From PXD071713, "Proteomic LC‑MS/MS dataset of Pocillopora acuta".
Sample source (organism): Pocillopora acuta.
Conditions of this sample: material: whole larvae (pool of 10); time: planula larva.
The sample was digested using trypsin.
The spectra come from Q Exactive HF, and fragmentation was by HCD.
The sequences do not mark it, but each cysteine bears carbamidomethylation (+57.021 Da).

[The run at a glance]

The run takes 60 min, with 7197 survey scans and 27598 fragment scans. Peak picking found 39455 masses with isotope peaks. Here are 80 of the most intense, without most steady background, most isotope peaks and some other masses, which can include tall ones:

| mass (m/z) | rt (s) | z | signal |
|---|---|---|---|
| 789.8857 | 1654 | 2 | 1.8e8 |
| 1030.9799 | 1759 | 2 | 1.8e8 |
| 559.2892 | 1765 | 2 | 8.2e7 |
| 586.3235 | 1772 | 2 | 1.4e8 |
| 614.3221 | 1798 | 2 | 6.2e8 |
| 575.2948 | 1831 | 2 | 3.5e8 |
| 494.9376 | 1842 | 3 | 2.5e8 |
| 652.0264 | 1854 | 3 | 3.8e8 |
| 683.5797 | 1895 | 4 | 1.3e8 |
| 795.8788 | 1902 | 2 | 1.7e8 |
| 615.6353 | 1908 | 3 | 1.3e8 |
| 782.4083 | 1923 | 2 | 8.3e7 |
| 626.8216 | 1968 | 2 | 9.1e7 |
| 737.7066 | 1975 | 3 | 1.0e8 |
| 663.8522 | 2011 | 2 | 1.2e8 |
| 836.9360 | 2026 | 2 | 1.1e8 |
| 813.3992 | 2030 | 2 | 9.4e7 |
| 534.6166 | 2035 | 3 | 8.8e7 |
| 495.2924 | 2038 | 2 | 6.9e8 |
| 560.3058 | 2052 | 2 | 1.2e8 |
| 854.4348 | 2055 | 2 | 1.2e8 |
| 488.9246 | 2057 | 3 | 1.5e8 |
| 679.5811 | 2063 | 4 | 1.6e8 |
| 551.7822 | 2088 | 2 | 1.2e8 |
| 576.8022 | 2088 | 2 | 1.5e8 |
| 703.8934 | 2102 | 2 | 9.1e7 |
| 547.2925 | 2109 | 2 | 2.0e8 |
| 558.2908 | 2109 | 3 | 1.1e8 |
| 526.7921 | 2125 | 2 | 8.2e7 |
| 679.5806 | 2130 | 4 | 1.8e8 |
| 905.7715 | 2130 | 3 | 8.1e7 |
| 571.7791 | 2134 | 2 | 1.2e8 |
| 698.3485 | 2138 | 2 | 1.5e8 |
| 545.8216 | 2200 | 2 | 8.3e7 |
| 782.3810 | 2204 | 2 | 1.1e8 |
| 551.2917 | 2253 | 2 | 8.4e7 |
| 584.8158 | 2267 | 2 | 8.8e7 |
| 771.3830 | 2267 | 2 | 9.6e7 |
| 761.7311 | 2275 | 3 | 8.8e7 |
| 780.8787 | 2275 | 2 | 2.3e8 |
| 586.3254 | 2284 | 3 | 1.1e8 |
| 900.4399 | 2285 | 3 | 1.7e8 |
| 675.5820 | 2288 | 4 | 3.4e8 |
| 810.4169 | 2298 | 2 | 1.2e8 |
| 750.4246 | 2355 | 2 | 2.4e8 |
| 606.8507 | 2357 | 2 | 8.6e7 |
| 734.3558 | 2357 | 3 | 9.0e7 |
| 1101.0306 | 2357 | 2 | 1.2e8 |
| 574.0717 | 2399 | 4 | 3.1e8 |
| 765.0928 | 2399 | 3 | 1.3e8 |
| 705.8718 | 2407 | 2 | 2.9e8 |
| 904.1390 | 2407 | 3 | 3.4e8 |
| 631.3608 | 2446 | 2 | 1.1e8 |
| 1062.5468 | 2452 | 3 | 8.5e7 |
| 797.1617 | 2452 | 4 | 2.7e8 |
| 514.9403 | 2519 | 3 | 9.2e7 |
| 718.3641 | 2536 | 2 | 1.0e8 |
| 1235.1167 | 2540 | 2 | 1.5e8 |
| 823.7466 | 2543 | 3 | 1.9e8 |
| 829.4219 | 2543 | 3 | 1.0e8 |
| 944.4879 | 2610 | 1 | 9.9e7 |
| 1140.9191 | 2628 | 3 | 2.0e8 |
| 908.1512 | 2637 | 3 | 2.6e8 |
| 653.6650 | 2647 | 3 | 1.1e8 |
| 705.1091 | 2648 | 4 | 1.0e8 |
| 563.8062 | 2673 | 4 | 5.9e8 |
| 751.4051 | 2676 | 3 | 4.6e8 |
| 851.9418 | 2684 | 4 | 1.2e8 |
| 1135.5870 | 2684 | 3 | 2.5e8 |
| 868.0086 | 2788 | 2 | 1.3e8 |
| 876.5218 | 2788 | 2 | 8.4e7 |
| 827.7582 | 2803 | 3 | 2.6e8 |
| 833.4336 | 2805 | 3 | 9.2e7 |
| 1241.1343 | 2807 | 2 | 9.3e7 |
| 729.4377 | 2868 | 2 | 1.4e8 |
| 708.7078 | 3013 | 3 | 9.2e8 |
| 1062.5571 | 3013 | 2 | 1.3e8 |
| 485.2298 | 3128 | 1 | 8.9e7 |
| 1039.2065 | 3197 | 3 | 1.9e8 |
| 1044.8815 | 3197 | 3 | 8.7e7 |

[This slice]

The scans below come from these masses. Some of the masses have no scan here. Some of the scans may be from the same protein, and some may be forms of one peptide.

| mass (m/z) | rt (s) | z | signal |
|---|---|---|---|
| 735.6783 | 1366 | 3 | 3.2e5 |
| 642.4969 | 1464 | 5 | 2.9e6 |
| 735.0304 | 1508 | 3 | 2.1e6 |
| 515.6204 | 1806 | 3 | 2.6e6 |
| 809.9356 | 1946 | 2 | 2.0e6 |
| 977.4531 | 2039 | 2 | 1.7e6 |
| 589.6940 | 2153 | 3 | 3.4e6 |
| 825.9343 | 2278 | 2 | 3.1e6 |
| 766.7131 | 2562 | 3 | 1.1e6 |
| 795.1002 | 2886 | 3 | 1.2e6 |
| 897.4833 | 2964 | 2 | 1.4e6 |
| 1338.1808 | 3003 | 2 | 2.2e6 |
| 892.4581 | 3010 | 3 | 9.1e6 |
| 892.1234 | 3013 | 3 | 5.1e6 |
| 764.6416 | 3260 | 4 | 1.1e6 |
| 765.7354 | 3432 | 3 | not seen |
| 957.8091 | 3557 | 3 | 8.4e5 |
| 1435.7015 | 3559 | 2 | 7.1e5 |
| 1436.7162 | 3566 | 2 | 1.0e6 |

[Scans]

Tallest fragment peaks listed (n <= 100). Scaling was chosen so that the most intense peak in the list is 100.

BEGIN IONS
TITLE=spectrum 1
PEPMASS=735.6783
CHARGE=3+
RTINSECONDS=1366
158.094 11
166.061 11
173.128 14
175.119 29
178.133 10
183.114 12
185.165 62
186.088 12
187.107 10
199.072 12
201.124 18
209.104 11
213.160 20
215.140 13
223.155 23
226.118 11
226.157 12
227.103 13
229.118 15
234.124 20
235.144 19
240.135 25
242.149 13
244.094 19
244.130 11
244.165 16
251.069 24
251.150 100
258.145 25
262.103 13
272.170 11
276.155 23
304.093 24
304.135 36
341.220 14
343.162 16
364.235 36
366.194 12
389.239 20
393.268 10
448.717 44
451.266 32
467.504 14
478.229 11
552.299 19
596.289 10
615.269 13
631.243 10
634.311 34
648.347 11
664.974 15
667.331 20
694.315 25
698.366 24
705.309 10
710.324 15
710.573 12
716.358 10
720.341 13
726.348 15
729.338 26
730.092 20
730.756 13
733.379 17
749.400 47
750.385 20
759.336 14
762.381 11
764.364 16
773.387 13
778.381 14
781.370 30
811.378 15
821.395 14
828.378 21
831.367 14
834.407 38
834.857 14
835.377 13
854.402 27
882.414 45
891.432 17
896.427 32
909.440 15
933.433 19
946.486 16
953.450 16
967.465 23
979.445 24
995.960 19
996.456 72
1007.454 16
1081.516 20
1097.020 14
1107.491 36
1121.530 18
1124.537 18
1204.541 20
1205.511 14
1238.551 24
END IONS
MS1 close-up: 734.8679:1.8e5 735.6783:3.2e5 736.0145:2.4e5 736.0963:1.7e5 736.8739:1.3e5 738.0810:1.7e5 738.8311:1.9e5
Fragment matches:
ion	m/z
y2 +EK	276.155
y3 +L	389.239
y4 +Y	552.299
y5 +D	667.331
y6 +N	781.370
y7 +T	882.414
y8 +N	996.456
y9 +Q	1124.537
y10 +N	1238.551
b2 +LH	251.150
b3 +I	364.235
b4 +S	451.266
b7 +PSN	749.400
b8 +M(+15.99)	896.427
b8(2+)	448.717
b9 +A	967.465
b10 +N	1081.516
y2-H2O	258.145
y8-NH3	979.445
y9-NH3	1107.491
b7-H2O(2+)	366.194
b11-H2O(2+)	596.289
a2	223.155
Plausible peptides:
1. LHISPSNM(+15.99)ANQNTNDYLEK [near certain]

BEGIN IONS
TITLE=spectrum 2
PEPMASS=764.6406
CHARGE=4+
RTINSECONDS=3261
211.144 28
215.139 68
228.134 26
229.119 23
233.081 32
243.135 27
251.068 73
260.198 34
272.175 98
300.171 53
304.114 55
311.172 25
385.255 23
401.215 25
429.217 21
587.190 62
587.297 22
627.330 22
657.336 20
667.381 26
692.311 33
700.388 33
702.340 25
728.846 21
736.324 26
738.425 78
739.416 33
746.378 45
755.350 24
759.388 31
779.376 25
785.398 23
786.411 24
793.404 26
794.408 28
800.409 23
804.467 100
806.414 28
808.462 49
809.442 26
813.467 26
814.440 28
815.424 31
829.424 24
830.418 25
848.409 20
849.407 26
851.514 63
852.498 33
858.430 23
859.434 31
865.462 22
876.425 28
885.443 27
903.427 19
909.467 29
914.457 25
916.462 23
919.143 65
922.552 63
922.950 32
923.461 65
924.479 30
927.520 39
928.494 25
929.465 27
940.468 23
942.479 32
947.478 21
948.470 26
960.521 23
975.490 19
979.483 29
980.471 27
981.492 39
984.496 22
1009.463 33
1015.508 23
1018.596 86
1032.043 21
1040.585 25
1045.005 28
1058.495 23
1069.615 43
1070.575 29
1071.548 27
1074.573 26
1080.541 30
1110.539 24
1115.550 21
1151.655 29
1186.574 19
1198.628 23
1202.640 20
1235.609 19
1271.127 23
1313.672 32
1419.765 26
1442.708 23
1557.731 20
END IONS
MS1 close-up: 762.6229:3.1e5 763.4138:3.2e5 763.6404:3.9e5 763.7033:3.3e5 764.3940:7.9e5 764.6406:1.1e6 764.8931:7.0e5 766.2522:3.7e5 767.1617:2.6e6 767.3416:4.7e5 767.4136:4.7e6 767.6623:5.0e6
Fragment matches:
ion	m/z
y2 +IK	260.198
y5 +MYL	667.381
y6 +A	738.425
y7 +L	851.514
y8 +A	922.552
y9 +F	1069.615
y11 +DE	1313.672
y11(2+)	657.336
y12 +E	1442.708
y13 +D	1557.731
y13(2+)	779.376
y21(2+)	1235.609
y22(2+) +A	1271.127
y23(3+) +L	885.443
y24(3+) +T	919.143
b2 +IW	300.171
b3 +T	401.215
b8	928.494
b18-NH3(2+)	1058.495
a2	272.175
Plausible peptides:
1. IWTLADIDRDGKLDEDEFALAMYLIK at M+1 [likely]
2. IWTLADIDR(+0.98)DGKLDEDEFALAMYLIK [long shot]

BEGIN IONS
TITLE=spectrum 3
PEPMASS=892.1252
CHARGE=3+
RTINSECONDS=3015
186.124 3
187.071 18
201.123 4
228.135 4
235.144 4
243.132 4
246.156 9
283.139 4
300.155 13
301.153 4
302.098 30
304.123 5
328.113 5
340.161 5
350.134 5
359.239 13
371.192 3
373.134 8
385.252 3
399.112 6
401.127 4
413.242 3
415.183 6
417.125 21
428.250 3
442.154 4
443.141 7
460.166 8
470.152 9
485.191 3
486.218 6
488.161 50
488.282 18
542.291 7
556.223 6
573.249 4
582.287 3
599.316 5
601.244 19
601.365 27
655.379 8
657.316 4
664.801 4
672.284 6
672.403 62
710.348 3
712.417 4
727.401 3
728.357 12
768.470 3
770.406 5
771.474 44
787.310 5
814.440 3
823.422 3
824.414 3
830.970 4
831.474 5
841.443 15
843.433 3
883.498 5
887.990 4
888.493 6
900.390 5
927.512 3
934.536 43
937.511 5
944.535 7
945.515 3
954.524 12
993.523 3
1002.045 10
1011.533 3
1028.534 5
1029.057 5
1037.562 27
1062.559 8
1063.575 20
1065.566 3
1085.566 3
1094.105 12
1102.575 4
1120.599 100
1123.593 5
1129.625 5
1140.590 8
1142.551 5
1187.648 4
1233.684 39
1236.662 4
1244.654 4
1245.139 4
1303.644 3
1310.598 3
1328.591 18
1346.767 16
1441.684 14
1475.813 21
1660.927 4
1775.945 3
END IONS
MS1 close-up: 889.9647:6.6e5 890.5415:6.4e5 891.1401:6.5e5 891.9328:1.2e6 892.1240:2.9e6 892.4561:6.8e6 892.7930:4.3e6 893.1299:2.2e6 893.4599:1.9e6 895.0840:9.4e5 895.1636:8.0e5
Fragment matches:
ion	m/z
y2 +AR	246.156
y3 +L	359.239
y4 +E	488.282
y5 +L	601.365
y6 +A	672.403
y7 +V	771.474
y8 +Y	934.536
y9 +E	1063.575
y10 +G	1120.599
y11 +L	1233.684
y12 +L	1346.767
y13 +E	1475.813
y15 +GK	1660.927
y15(2+)	830.970
y16(2+) +N	887.990
y17(2+) +L	944.535
y18(2+) +D	1002.045
y19(2+) +A	1037.562
y20(2+) +I	1094.105
y21(2+) +A	1129.625
y23(2+) +DD	1244.654
b2 +DA	187.071
b3 +D	302.098
b4 +D	417.125
b5 +A	488.161
b6 +I	601.244
b7 +A	672.284
b8 +D	787.310
b9 +L	900.390
b13	1328.591
b13(2+)	664.801
b14 +L	1441.684
y6-NH3	655.379
y18-NH3(2+)	993.523
y19-NH3(2+)	1029.057
b4-H2O	399.112
b5-H2O	470.152
b13-H2O	1310.598
a5	460.166
a6	573.249
internal GK	186.124
internal LN	228.135
internal EL	243.132
internal DAI	300.155
internal GEY	350.134
internal DAIA	371.192
internal ADDA	373.134
internal IADL	413.242
internal DDAI	415.183
internal GKEL	428.250
y15(2+)+i	831.474
y16(2+)+i	888.493
Plausible peptides:
1. DADDAIADLNGKELLGEYVALELAR [near certain]

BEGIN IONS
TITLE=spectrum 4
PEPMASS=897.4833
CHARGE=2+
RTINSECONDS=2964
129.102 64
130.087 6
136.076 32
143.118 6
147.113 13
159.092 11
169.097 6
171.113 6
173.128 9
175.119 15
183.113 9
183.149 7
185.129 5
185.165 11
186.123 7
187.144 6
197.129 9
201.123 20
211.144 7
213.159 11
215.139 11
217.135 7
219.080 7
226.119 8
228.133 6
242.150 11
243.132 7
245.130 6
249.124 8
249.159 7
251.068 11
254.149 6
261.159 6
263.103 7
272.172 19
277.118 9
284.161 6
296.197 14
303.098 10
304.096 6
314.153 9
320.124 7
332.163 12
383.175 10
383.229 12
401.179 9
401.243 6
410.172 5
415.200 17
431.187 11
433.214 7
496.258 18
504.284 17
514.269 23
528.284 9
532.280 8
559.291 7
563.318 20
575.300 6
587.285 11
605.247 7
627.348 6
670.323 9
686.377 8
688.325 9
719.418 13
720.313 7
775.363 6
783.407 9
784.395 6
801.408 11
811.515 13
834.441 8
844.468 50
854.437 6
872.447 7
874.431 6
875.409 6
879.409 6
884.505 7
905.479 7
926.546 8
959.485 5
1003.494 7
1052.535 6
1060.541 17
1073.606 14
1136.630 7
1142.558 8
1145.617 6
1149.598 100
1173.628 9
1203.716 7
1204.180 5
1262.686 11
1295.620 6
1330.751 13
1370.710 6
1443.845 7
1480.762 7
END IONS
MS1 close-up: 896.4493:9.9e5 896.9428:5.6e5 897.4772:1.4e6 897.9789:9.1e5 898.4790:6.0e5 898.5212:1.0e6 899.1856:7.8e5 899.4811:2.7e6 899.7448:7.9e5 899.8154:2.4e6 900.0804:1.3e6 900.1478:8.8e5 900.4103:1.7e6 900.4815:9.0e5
Fragment matches:
ion	m/z
y1 +K	147.113
y5	563.318
y7 +GV	719.418
y8 +D	834.441
y9 +A	905.479
y10 +F	1052.535
y11 +P	1149.598
y11(2+)	575.300
y12 +I	1262.686
y14 +SM	1480.762
b2 +VT	201.123
b4 +IS	401.243
b5 +M	532.280
y1-H2O	129.102
y1-NH3	130.087
y3-NH3	332.163
b2-H2O	183.113
b3-H2O	296.197
b4-H2O	383.229
b5-H2O	514.269
b6-H2O	627.348
a2	173.128
a5	504.284
internal TISM	433.214
internal PFADGV	587.285
Plausible peptides:
1. VTISMIPFADGVTIAMK [near certain]

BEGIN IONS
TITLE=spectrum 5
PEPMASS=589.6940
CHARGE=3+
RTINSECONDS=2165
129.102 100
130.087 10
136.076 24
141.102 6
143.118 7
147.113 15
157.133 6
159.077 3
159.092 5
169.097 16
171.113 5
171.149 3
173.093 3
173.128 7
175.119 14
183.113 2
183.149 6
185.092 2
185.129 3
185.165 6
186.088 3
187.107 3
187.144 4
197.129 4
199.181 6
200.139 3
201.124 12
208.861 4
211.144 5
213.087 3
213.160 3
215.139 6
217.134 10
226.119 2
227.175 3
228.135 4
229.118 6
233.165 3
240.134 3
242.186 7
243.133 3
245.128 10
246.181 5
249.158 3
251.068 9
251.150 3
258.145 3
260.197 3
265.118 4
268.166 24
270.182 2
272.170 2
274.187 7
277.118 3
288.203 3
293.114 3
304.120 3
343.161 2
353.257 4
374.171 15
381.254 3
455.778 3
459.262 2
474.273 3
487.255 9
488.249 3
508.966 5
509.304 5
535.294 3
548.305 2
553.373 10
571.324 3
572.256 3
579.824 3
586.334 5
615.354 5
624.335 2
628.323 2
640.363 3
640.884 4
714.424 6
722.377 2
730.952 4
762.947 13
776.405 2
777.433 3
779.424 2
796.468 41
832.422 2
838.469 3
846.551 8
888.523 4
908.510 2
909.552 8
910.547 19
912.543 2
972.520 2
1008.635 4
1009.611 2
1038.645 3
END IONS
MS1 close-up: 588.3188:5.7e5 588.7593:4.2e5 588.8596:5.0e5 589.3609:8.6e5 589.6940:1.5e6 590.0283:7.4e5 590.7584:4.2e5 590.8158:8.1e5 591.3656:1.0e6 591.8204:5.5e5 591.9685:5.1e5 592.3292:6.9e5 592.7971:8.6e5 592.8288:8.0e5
Fragment matches: none
Plausible peptides: no confident match

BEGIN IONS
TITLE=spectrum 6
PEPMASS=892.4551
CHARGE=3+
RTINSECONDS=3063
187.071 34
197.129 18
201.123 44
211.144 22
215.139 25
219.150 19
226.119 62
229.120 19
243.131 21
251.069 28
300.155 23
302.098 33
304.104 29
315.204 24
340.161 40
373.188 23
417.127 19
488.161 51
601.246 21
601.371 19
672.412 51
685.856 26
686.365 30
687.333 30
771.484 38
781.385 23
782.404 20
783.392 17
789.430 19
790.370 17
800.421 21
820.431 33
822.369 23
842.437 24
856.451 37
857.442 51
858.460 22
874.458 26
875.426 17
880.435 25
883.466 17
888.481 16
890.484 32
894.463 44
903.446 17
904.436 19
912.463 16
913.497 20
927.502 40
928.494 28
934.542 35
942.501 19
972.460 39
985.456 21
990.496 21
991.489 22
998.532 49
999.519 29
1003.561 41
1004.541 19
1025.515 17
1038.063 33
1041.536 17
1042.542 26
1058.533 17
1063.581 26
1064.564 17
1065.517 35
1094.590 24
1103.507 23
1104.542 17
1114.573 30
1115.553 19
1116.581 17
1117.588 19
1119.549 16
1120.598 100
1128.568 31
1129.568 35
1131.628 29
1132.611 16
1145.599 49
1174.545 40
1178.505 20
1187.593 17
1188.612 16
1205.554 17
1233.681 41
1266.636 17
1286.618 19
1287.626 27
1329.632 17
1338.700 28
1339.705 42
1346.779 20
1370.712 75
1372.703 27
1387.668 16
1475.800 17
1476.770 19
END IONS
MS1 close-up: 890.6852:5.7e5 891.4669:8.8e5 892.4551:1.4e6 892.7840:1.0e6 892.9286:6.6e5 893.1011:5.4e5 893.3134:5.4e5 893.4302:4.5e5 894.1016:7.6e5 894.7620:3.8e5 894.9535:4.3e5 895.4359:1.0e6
Relative to scan 3, the neutral mass is about 0.99 Da heavier. Shared peaks include scan 3's y6, y7, y8, y9, y10, y11, y12 and y13. Moved by the same mass, divided by the ion's charge: scan 3's y16(2+) to 888.481, y19(2+) to 1038.063, y20(2+) to 1094.590.
Fragment matches:
ion	m/z
y5	601.371
y6 +A	672.412
y7 +V	771.484
y8 +Y	934.542
y9 +E	1063.581
y10 +G	1120.598
y11 +L	1233.681
y12 +L	1346.779
y13 +E	1475.800
y16(2+) +N(+0.98)GK	888.481
y19(2+) +ADL	1038.063
y20(2+) +I	1094.590
b2 +DA	187.071
b3 +D	302.098
b4 +D	417.127
b5 +A	488.161
b6 +I	601.246
internal DAI	300.155
Plausible peptides:
1. DADDAIADLN(+0.98)GKELLGEYVALELAR [very likely]

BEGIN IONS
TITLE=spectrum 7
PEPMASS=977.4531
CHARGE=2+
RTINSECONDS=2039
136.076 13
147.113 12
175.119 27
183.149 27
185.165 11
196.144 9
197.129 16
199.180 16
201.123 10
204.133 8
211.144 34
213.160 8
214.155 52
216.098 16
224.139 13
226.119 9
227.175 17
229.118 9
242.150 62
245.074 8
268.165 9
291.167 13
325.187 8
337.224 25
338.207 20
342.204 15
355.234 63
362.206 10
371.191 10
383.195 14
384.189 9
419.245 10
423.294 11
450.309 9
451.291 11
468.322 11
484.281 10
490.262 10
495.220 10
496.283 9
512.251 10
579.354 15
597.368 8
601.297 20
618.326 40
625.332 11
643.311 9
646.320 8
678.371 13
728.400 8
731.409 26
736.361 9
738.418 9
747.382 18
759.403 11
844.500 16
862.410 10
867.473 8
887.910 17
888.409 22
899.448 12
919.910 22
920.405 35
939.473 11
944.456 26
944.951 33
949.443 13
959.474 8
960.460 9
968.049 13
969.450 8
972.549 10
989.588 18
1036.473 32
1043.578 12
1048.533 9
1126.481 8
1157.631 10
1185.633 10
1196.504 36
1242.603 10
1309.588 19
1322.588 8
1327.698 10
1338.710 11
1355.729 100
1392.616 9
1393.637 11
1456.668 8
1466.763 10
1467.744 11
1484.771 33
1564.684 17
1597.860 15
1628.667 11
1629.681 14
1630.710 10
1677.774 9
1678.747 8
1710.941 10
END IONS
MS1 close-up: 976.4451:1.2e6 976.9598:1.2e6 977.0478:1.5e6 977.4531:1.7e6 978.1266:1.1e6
Fragment matches:
ion	m/z
y1 +R	175.119
y3 +LM	419.245
y6 +EAQ	747.382
y7 +D	862.410
y8 +S	949.443
y9 +S	1036.473
y10 +C	1196.504
y11 +L	1309.588
y14 +GDM(+15.99)	1628.667
y16(2+) +PL	919.910
b2 +LP	211.144
b6	643.311
y12-CH4SO	1392.616
y14-CH4SO	1564.684
y16-CH4SO(2+)	887.910
a2	183.149
precursor-CH4SO(2+)	944.456
y16-CH4SO(2+)+i	888.409
y16(2+)+i	920.405
precursor-CH4SO(2+)+i	944.951
y14+i	1629.681
Plausible peptides:
1. LPLGDM(+15.99)LCSSDEAQLMR at M+2 [near certain]

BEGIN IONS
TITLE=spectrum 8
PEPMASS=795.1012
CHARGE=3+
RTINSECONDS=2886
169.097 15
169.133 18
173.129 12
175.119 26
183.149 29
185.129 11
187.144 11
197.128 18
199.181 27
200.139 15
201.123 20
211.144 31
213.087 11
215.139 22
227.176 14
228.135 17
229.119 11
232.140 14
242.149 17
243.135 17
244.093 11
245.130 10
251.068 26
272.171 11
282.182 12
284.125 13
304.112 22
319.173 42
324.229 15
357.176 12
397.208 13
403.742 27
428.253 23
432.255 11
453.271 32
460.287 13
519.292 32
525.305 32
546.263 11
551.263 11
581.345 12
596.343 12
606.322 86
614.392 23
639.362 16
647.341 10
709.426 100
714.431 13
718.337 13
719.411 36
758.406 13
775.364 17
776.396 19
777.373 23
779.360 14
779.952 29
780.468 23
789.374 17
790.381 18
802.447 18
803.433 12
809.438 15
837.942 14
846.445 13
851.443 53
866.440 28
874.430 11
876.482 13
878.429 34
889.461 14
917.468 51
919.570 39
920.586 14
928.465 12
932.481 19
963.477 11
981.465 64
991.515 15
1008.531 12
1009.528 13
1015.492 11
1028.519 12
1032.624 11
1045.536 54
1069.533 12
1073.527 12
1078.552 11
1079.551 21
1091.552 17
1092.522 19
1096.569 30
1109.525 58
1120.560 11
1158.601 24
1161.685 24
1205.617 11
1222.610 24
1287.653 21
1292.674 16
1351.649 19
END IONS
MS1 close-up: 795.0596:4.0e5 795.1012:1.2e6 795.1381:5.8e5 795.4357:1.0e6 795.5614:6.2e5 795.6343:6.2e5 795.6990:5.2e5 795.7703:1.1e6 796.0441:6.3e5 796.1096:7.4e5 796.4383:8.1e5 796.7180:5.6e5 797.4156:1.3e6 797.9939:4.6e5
Fragment matches:
ion	m/z
y1 +R	175.119
y2 +G	232.140
y3 +S	319.173
y4 +I	432.255
y5 +S	519.292
y6 +S	606.322
y7 +I	719.411
y8 +M(+15.99)	866.440
y9 +D	981.465
y10 +Q	1109.525
y11 +L	1222.610
y12 +E	1351.649
y15(2+) +PLL	837.942
b2 +AL	185.129
b4 +KD	428.253
b5 +P	525.305
b6 +A	596.343
b7 +L	709.426
b8(2+) +P	403.742
b9 +L	919.570
b9(2+)	460.287
b11 +LE	1161.685
b11(2+)	581.345
y8-CH4SO	802.447
y9-CH4SO	917.468
y10-CH4SO	1045.536
y10-H2O(2+)	546.263
y12-CH4SO	1287.653
b21-NH3(2+)	1096.569
internal PAL	282.182
internal DPA	284.125
internal LPL	324.229
internal LQD	357.176
internal DPAL	397.208
internal PLLE	453.271
Plausible peptides:
1. ALKDPALPLLELQDM(+15.99)ISSISGR [near certain]

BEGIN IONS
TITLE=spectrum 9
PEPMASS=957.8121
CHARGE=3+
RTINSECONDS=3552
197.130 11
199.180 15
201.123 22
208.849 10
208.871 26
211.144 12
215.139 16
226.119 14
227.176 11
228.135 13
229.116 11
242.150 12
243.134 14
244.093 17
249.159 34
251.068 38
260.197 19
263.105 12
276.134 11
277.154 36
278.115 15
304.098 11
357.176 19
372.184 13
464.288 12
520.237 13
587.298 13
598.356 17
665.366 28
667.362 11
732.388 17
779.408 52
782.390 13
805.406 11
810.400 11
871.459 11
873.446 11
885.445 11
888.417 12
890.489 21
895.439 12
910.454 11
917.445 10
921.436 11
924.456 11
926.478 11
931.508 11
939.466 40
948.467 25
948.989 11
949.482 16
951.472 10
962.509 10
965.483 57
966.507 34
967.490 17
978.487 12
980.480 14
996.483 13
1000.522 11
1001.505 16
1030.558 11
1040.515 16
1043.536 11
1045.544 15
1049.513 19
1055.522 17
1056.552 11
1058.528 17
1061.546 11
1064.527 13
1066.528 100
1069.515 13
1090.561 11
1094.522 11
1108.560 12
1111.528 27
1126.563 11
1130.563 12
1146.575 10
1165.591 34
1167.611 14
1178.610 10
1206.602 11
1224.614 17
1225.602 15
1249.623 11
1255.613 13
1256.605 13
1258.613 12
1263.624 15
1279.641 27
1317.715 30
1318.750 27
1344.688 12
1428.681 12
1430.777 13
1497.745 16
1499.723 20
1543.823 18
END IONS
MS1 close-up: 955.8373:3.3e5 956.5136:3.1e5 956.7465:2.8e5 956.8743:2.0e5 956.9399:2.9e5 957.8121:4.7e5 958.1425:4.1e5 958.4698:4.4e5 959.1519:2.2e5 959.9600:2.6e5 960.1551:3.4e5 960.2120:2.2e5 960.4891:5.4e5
Fragment matches:
ion	m/z
y2 +LK	260.197
y4 +GF	464.288
y6 +SN	665.366
y7 +N	779.408
y8 +W	965.483
y9 +T	1066.528
y10 +V	1165.591
y11 +N	1279.641
y13 +GY	1499.723
y19(2+)	1126.563
b2 +YL	277.154
b6	732.388
b7 +Y	895.439
b9 +TD	1111.528
b10 +L	1224.614
b12 +FG	1428.681
y8-NH3	948.467
y9-NH3	1049.513
b8-H2O	978.487
b10-H2O	1206.602
a2	249.159
precursor-H2O(3+)	951.472
internal DQL	357.176
internal DQLY	520.237
Plausible peptides:
1. YLVDQLYTDLFGYNVTWNSNGFLK at M+1 [near certain]

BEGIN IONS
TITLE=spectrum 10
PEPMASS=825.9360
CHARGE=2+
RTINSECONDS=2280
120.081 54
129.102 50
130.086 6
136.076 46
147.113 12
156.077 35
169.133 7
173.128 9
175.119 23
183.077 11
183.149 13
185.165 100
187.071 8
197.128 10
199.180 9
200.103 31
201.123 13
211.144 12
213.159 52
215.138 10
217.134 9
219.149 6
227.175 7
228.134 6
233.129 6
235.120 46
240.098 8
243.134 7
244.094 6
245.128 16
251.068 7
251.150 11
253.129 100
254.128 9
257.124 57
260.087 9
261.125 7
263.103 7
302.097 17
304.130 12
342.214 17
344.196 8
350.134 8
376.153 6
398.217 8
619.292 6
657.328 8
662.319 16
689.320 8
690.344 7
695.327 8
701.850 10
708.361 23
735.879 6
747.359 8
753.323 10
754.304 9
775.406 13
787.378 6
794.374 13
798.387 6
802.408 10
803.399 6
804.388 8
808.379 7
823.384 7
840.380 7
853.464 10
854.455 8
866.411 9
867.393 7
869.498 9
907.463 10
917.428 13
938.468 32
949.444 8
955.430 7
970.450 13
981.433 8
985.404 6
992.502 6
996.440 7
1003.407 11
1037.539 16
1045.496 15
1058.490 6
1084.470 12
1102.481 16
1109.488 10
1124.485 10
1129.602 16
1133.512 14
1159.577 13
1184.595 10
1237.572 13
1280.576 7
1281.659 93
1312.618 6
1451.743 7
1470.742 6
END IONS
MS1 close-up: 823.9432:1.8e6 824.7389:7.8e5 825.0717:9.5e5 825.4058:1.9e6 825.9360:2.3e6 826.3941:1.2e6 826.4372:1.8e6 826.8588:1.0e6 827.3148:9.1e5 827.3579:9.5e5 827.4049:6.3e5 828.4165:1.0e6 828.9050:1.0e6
Fragment matches:
ion	m/z
y1 +R	175.119
y7	662.319
y8 +I	775.406
y9 +Y	938.468
y10 +V	1037.539
y11 +F	1184.595
y12 +P	1281.659
b2 +AQ	200.103
b3 +G	257.124
b2-NH3	183.077
b3-NH3	240.098
b11-H2O	1129.602
internal PFV	344.196
imm. F	120.081
imm. Y	136.076
Plausible peptides:
1. AQGLPFVYISANSGAR [near certain]

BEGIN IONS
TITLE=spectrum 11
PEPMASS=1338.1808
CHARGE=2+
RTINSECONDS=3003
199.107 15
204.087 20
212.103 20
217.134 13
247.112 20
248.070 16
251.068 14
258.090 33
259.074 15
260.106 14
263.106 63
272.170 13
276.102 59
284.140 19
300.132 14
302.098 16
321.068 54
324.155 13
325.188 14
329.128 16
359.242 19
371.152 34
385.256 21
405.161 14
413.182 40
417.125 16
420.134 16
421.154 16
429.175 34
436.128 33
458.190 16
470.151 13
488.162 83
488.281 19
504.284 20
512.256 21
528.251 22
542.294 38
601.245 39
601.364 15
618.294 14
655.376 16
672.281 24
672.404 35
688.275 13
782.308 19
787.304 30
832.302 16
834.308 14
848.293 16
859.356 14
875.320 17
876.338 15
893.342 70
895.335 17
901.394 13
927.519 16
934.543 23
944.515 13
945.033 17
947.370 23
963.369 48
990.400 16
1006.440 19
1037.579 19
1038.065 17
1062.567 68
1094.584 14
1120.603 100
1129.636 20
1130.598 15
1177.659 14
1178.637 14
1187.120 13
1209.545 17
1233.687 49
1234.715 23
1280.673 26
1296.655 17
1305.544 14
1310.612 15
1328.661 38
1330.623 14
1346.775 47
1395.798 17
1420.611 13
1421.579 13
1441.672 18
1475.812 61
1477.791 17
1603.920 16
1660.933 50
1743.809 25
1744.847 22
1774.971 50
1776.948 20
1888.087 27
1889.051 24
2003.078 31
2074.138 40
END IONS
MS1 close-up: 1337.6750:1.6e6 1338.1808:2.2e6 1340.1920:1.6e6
Fragment matches:
ion	m/z
y3 +LAR	359.242
y4 +E	488.281
y5 +L	601.364
y6 +A	672.404
y8 +YV	934.543
y10 +GE	1120.603
y11 +L	1233.687
y12 +L	1346.775
y13 +E	1475.812
y14 +K	1603.920
y15 +G	1660.933
y16 +N	1774.971
y17 +L	1888.087
y17(2+)	944.515
y18 +D	2003.078
y19 +A	2074.138
y19(2+)	1037.579
y21(2+) +AI	1129.636
y22(2+) +D	1187.120
b3 +DAD	302.098
b4 +D	417.125
b5 +A	488.162
b6 +I	601.245
b7 +A	672.281
b8 +D	787.304
b14	1441.672
y6-NH3	655.376
y22-NH3(2+)	1178.637
b5-H2O	470.151
precursor-H2O(2+)	1328.661
Plausible peptides:
1. DADDAIADLNGKELLGEYVALELAR at M+1 [near certain]

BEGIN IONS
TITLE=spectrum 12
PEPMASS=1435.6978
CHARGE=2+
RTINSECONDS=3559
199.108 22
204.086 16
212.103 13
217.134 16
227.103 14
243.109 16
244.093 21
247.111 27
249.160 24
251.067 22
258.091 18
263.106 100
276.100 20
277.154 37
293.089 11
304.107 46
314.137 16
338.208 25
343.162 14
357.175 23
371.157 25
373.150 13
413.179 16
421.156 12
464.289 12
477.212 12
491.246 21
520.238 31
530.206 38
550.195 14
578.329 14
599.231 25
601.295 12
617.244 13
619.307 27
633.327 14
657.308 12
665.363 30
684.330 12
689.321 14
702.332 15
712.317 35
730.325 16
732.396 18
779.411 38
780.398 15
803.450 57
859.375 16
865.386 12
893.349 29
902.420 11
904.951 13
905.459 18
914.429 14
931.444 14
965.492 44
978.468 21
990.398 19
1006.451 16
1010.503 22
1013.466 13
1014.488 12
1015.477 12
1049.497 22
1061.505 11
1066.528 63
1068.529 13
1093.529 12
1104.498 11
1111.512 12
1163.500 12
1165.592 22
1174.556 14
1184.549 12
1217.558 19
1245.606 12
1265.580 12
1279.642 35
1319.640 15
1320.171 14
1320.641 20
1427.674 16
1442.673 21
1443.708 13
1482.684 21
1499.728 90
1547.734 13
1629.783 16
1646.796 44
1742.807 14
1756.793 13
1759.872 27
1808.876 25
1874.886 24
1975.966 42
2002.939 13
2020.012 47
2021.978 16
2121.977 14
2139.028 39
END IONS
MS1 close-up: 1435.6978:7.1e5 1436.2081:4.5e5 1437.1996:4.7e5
Fragment matches:
ion	m/z
y4	464.289
y5 +N	578.329
y6 +S	665.363
y7 +N	779.411
y8 +W	965.492
y9 +T	1066.528
y10 +V	1165.592
y11 +N	1279.642
y13 +GY	1499.728
y14 +F	1646.796
y15 +L	1759.872
y16 +D	1874.886
y17 +T	1975.966
y18 +Y	2139.028
b2 +YL	277.154
b4 +VD	491.246
b5 +Q	619.307
b6 +L	732.396
b9 +YTD	1111.512
y9-NH3	1049.497
y13-NH3	1482.684
y14-NH3	1629.783
y18-NH3	2121.977
y18-NH3(2+)	1061.505
b5-H2O	601.295
b9-H2O	1093.529
a2	249.160
internal VDQ	343.162
internal DQL	357.175
internal NSNG	373.150
internal DQLY	520.238
Plausible peptides:
1. YLVDQLYTDLFGYNVTWNSNGFLK [very likely]

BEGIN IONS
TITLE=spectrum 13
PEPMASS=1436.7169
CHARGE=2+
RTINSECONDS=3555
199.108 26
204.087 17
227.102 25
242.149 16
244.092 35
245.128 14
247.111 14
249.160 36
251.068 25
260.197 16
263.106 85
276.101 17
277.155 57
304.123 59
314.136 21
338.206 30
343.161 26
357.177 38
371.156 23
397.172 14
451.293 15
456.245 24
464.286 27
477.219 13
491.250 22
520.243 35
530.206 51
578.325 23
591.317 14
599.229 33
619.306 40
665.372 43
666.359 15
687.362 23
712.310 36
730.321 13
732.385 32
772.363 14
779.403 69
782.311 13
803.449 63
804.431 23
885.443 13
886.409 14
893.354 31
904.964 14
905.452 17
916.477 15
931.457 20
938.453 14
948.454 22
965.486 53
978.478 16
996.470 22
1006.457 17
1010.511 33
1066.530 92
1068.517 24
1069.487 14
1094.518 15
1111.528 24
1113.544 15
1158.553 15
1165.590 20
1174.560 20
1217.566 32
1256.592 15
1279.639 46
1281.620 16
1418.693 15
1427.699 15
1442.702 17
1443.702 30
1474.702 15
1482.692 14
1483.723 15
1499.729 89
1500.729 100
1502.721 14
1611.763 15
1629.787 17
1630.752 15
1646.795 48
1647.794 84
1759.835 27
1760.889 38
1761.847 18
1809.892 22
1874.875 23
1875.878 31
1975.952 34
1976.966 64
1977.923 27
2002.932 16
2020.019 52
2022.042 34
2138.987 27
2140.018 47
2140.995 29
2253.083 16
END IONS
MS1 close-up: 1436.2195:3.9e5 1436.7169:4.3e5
Fragment matches:
ion	m/z
y2 +LK	260.197
y4 +GF	464.286
y5 +N	578.325
y7 +NS	779.403
y8 +W	965.486
y9 +T	1066.530
y10 +V	1165.590
y11 +N	1279.639
y12 +Y	1442.702
y13 +G	1499.729
y14 +F	1646.795
y17 +TDL	1975.952
b2 +YL	277.155
b4 +VD	491.250
b5 +Q	619.306
b6 +L	732.385
b9 +YTD	1111.528
y8-NH3	948.454
y13-NH3	1482.692
a2	249.160
a5	591.317
internal VDQ	343.161
internal DQL	357.177
internal LVDQ	456.245
internal DQLY	520.243
y12+i	1443.702
y13+i	1500.729
y14+i	1647.794
y17+i	1976.966
Plausible peptides:
1. YLVDQLYTDLFGYNVTWNSNGFLK at M+2 [near certain]

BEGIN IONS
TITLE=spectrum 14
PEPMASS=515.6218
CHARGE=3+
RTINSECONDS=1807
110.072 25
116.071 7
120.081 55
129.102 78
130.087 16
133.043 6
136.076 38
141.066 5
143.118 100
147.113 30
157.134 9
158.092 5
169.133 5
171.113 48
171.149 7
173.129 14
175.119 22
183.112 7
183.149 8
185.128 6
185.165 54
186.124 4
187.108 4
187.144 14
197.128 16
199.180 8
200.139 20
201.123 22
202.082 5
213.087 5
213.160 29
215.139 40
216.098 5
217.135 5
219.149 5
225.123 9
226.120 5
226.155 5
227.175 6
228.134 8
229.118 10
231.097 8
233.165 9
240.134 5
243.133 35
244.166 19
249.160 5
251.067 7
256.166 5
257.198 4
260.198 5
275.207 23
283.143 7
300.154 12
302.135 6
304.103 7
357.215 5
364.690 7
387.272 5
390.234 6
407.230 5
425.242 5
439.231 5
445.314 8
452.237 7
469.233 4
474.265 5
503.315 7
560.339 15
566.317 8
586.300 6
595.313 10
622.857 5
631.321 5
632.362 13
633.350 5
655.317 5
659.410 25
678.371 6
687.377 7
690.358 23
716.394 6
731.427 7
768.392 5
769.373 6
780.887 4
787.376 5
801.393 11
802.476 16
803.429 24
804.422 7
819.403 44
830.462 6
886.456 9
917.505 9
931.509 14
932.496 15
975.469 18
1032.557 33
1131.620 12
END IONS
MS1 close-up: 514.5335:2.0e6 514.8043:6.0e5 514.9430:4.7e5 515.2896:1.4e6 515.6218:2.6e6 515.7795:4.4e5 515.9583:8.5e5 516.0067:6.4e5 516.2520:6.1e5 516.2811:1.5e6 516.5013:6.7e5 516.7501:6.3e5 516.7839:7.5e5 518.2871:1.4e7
Fragment matches:
ion	m/z
y1 +K	147.113
y2 +K	275.207
y4 +GL	445.314
y5 +D	560.339
y6 +V	659.410
b4	439.231
b5 +F	586.300
b7 +NS	787.376
y1-H2O	129.102
y1-NH3	130.087
y2-H2O	257.198
b7-H2O	769.373
imm. F	120.081
Plausible peptides:
1. NPQVFNSVVDGLKK [very likely]

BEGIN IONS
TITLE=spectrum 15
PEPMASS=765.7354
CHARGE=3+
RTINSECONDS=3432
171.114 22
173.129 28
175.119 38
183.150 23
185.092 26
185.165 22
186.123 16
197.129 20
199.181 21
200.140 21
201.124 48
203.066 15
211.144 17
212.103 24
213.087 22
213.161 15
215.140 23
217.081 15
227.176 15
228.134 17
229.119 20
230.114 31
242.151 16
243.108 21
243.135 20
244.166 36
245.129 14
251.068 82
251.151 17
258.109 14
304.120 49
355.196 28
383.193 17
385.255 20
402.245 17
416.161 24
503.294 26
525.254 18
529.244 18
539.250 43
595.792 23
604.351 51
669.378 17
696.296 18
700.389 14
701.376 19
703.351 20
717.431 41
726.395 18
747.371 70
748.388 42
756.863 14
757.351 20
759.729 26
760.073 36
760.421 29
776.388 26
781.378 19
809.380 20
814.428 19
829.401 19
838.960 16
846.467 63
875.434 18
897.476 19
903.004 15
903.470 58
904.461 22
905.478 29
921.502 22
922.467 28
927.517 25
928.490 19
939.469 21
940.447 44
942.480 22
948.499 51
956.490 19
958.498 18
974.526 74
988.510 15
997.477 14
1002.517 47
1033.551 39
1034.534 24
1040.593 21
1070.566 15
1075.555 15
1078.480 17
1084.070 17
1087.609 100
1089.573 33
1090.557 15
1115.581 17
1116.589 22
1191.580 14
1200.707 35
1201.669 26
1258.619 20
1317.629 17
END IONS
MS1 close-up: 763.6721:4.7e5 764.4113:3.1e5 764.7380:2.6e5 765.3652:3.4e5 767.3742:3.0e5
Fragment matches:
ion	m/z
y1 +R	175.119
y3 +LN	402.245
y4 +T	503.294
y5 +T	604.351
y6 +L	717.431
y7 +E	846.467
y8 +Q	974.526
y9 +L	1087.609
y10 +L	1200.707
y11(2+) +H	669.378
y12(2+) +N	726.395
y16(2+)	948.499
y18(2+) +GL	1033.551
y19(2+) +T	1084.070
b2 +QT	230.114
y6-NH3	700.389
y9-NH3	1070.566
y14-NH3(2+)	838.960
y19-NH3(2+)	1075.555
b2-H2O	212.103
b2-NH3	213.087
b4-NH3	383.193
b9-H2O	940.447
b10-NH3	1078.480
b10-H2O(2+)	539.250
b11-NH3	1191.580
b11-H2O(2+)	595.792
b14-NH3(2+)	781.378
precursor-H2O(3+)	759.729
precursor-NH3(3+)	760.073
Plausible peptides:
1. QTGLSDELNHLLQELTTLNR [near certain]

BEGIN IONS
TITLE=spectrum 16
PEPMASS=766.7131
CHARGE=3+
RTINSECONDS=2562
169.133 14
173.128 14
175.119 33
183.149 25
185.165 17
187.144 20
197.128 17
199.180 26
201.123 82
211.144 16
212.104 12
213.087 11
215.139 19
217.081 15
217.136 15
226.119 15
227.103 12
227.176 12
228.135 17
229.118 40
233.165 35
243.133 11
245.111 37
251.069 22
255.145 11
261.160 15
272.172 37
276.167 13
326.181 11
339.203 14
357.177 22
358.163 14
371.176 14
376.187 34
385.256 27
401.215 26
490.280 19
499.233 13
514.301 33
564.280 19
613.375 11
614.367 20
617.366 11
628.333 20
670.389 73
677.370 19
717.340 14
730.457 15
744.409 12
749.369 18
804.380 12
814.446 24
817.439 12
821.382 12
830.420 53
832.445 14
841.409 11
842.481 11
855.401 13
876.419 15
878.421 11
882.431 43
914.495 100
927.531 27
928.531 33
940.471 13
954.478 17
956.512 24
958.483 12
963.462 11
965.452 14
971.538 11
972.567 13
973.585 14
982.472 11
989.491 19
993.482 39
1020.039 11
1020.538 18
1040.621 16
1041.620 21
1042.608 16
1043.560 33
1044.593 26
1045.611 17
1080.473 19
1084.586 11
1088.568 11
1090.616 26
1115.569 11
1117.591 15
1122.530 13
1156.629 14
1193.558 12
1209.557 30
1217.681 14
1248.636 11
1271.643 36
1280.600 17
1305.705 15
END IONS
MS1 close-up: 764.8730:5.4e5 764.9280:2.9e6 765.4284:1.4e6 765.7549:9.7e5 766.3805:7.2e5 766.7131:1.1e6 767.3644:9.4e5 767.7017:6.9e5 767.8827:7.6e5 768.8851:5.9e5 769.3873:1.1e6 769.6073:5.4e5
Fragment matches:
ion	m/z
y1 +R	175.119
y2 +P	272.172
y3 +L	385.256
y5 +QT	614.367
y7 +DI	842.481
y8 +N	956.512
b7	878.421
b8 +S	965.452
b9 +D	1080.473
b10 +L	1193.558
y2-NH3	255.145
Plausible peptides:
1. KLFECEASDLFNDIQTLPR at M+2 [very likely]

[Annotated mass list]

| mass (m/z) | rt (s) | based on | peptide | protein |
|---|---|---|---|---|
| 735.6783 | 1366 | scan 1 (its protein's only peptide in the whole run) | LHISPSNM(+15.99)ANQNTNDYLEK | histone deacetylase (A0A3M6UEF8) (rests on one peptide) |
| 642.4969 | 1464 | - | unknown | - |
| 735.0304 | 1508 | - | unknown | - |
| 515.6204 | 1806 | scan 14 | NPQVFNSVVDGLKK | Dynamin-type G domain-containing protein (A0A3M6THY8) |
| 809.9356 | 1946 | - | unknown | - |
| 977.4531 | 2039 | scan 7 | LPLGDM(+15.99)LCSSDEAQLMR at M+2 | Uncharacterized protein (A0AAU9VV09) |
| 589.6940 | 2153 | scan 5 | unknown | - |
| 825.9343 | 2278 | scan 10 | AQGLPFVYISANSGAR | Uncharacterized protein (A0A3M6TQ08) |
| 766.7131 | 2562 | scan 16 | KLFECEASDLFNDIQTLPR at M+2 | Dynamin-type G domain-containing protein (A0A3M6THY8) |
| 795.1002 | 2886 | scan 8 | ALKDPALPLLELQDM(+15.99)ISSISGR | Uncharacterized protein (A0A3M6TQ08) |
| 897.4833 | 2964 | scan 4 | VTISMIPFADGVTIAMK | Uncharacterized protein (A0AAU9VV09) |
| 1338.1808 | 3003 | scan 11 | DADDAIADLNGKELLGEYVALELAR at M+1 | RRM domain-containing protein (A0A3M6TYB2) |
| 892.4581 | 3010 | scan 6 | DADDAIADLN(+0.98)GKELLGEYVALELAR | RRM domain-containing protein (A0A3M6TYB2) |
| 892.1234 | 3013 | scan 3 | DADDAIADLNGKELLGEYVALELAR | RRM domain-containing protein (A0A3M6TYB2) |
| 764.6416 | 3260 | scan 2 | IWTLADIDRDGKLDEDEFALAMYLIK at M+1 (uncertain) | Dynamin-type G domain-containing protein (A0A3M6THY8) |
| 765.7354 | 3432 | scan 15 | QTGLSDELNHLLQELTTLNR | Uncharacterized protein (A0A3M6TQ08) |
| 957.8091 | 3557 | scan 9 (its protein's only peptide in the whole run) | YLVDQLYTDLFGYNVTWNSNGFLK at M+1 | Rhamnosyl O-methyltransferase (A0AAU9X2I5) (rests on one peptide) |
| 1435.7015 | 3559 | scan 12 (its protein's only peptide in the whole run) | YLVDQLYTDLFGYNVTWNSNGFLK | Rhamnosyl O-methyltransferase (A0AAU9X2I5) (rests on one peptide) |
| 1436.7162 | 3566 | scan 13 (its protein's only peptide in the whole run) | YLVDQLYTDLFGYNVTWNSNGFLK at M+2 | Rhamnosyl O-methyltransferase (A0AAU9X2I5) (rests on one peptide) |

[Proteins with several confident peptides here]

- Scans 2, 14 and 16: 3 peptides of Dynamin-type G domain-containing protein (pdam_00011594, A0A3M6THY8, Pocillopora damicornis). These scans cover residues 13-26, 268-286 and 485-510 of its 542 residues.
- Scans 4 and 7: 2 peptides of Uncharacterized protein (PMEA_00017078, A0AAU9VV09, Pocillopora meandrina). These scans cover residues 73-89 and 243-259 of its 260 residues.
- Scans 8, 10 and 15: 3 peptides of Uncharacterized protein (pdam_00001946, A0A3M6TQ08, Pocillopora damicornis). These scans cover residues 806-827, 971-990 and 1598-1613 of its 2219 residues.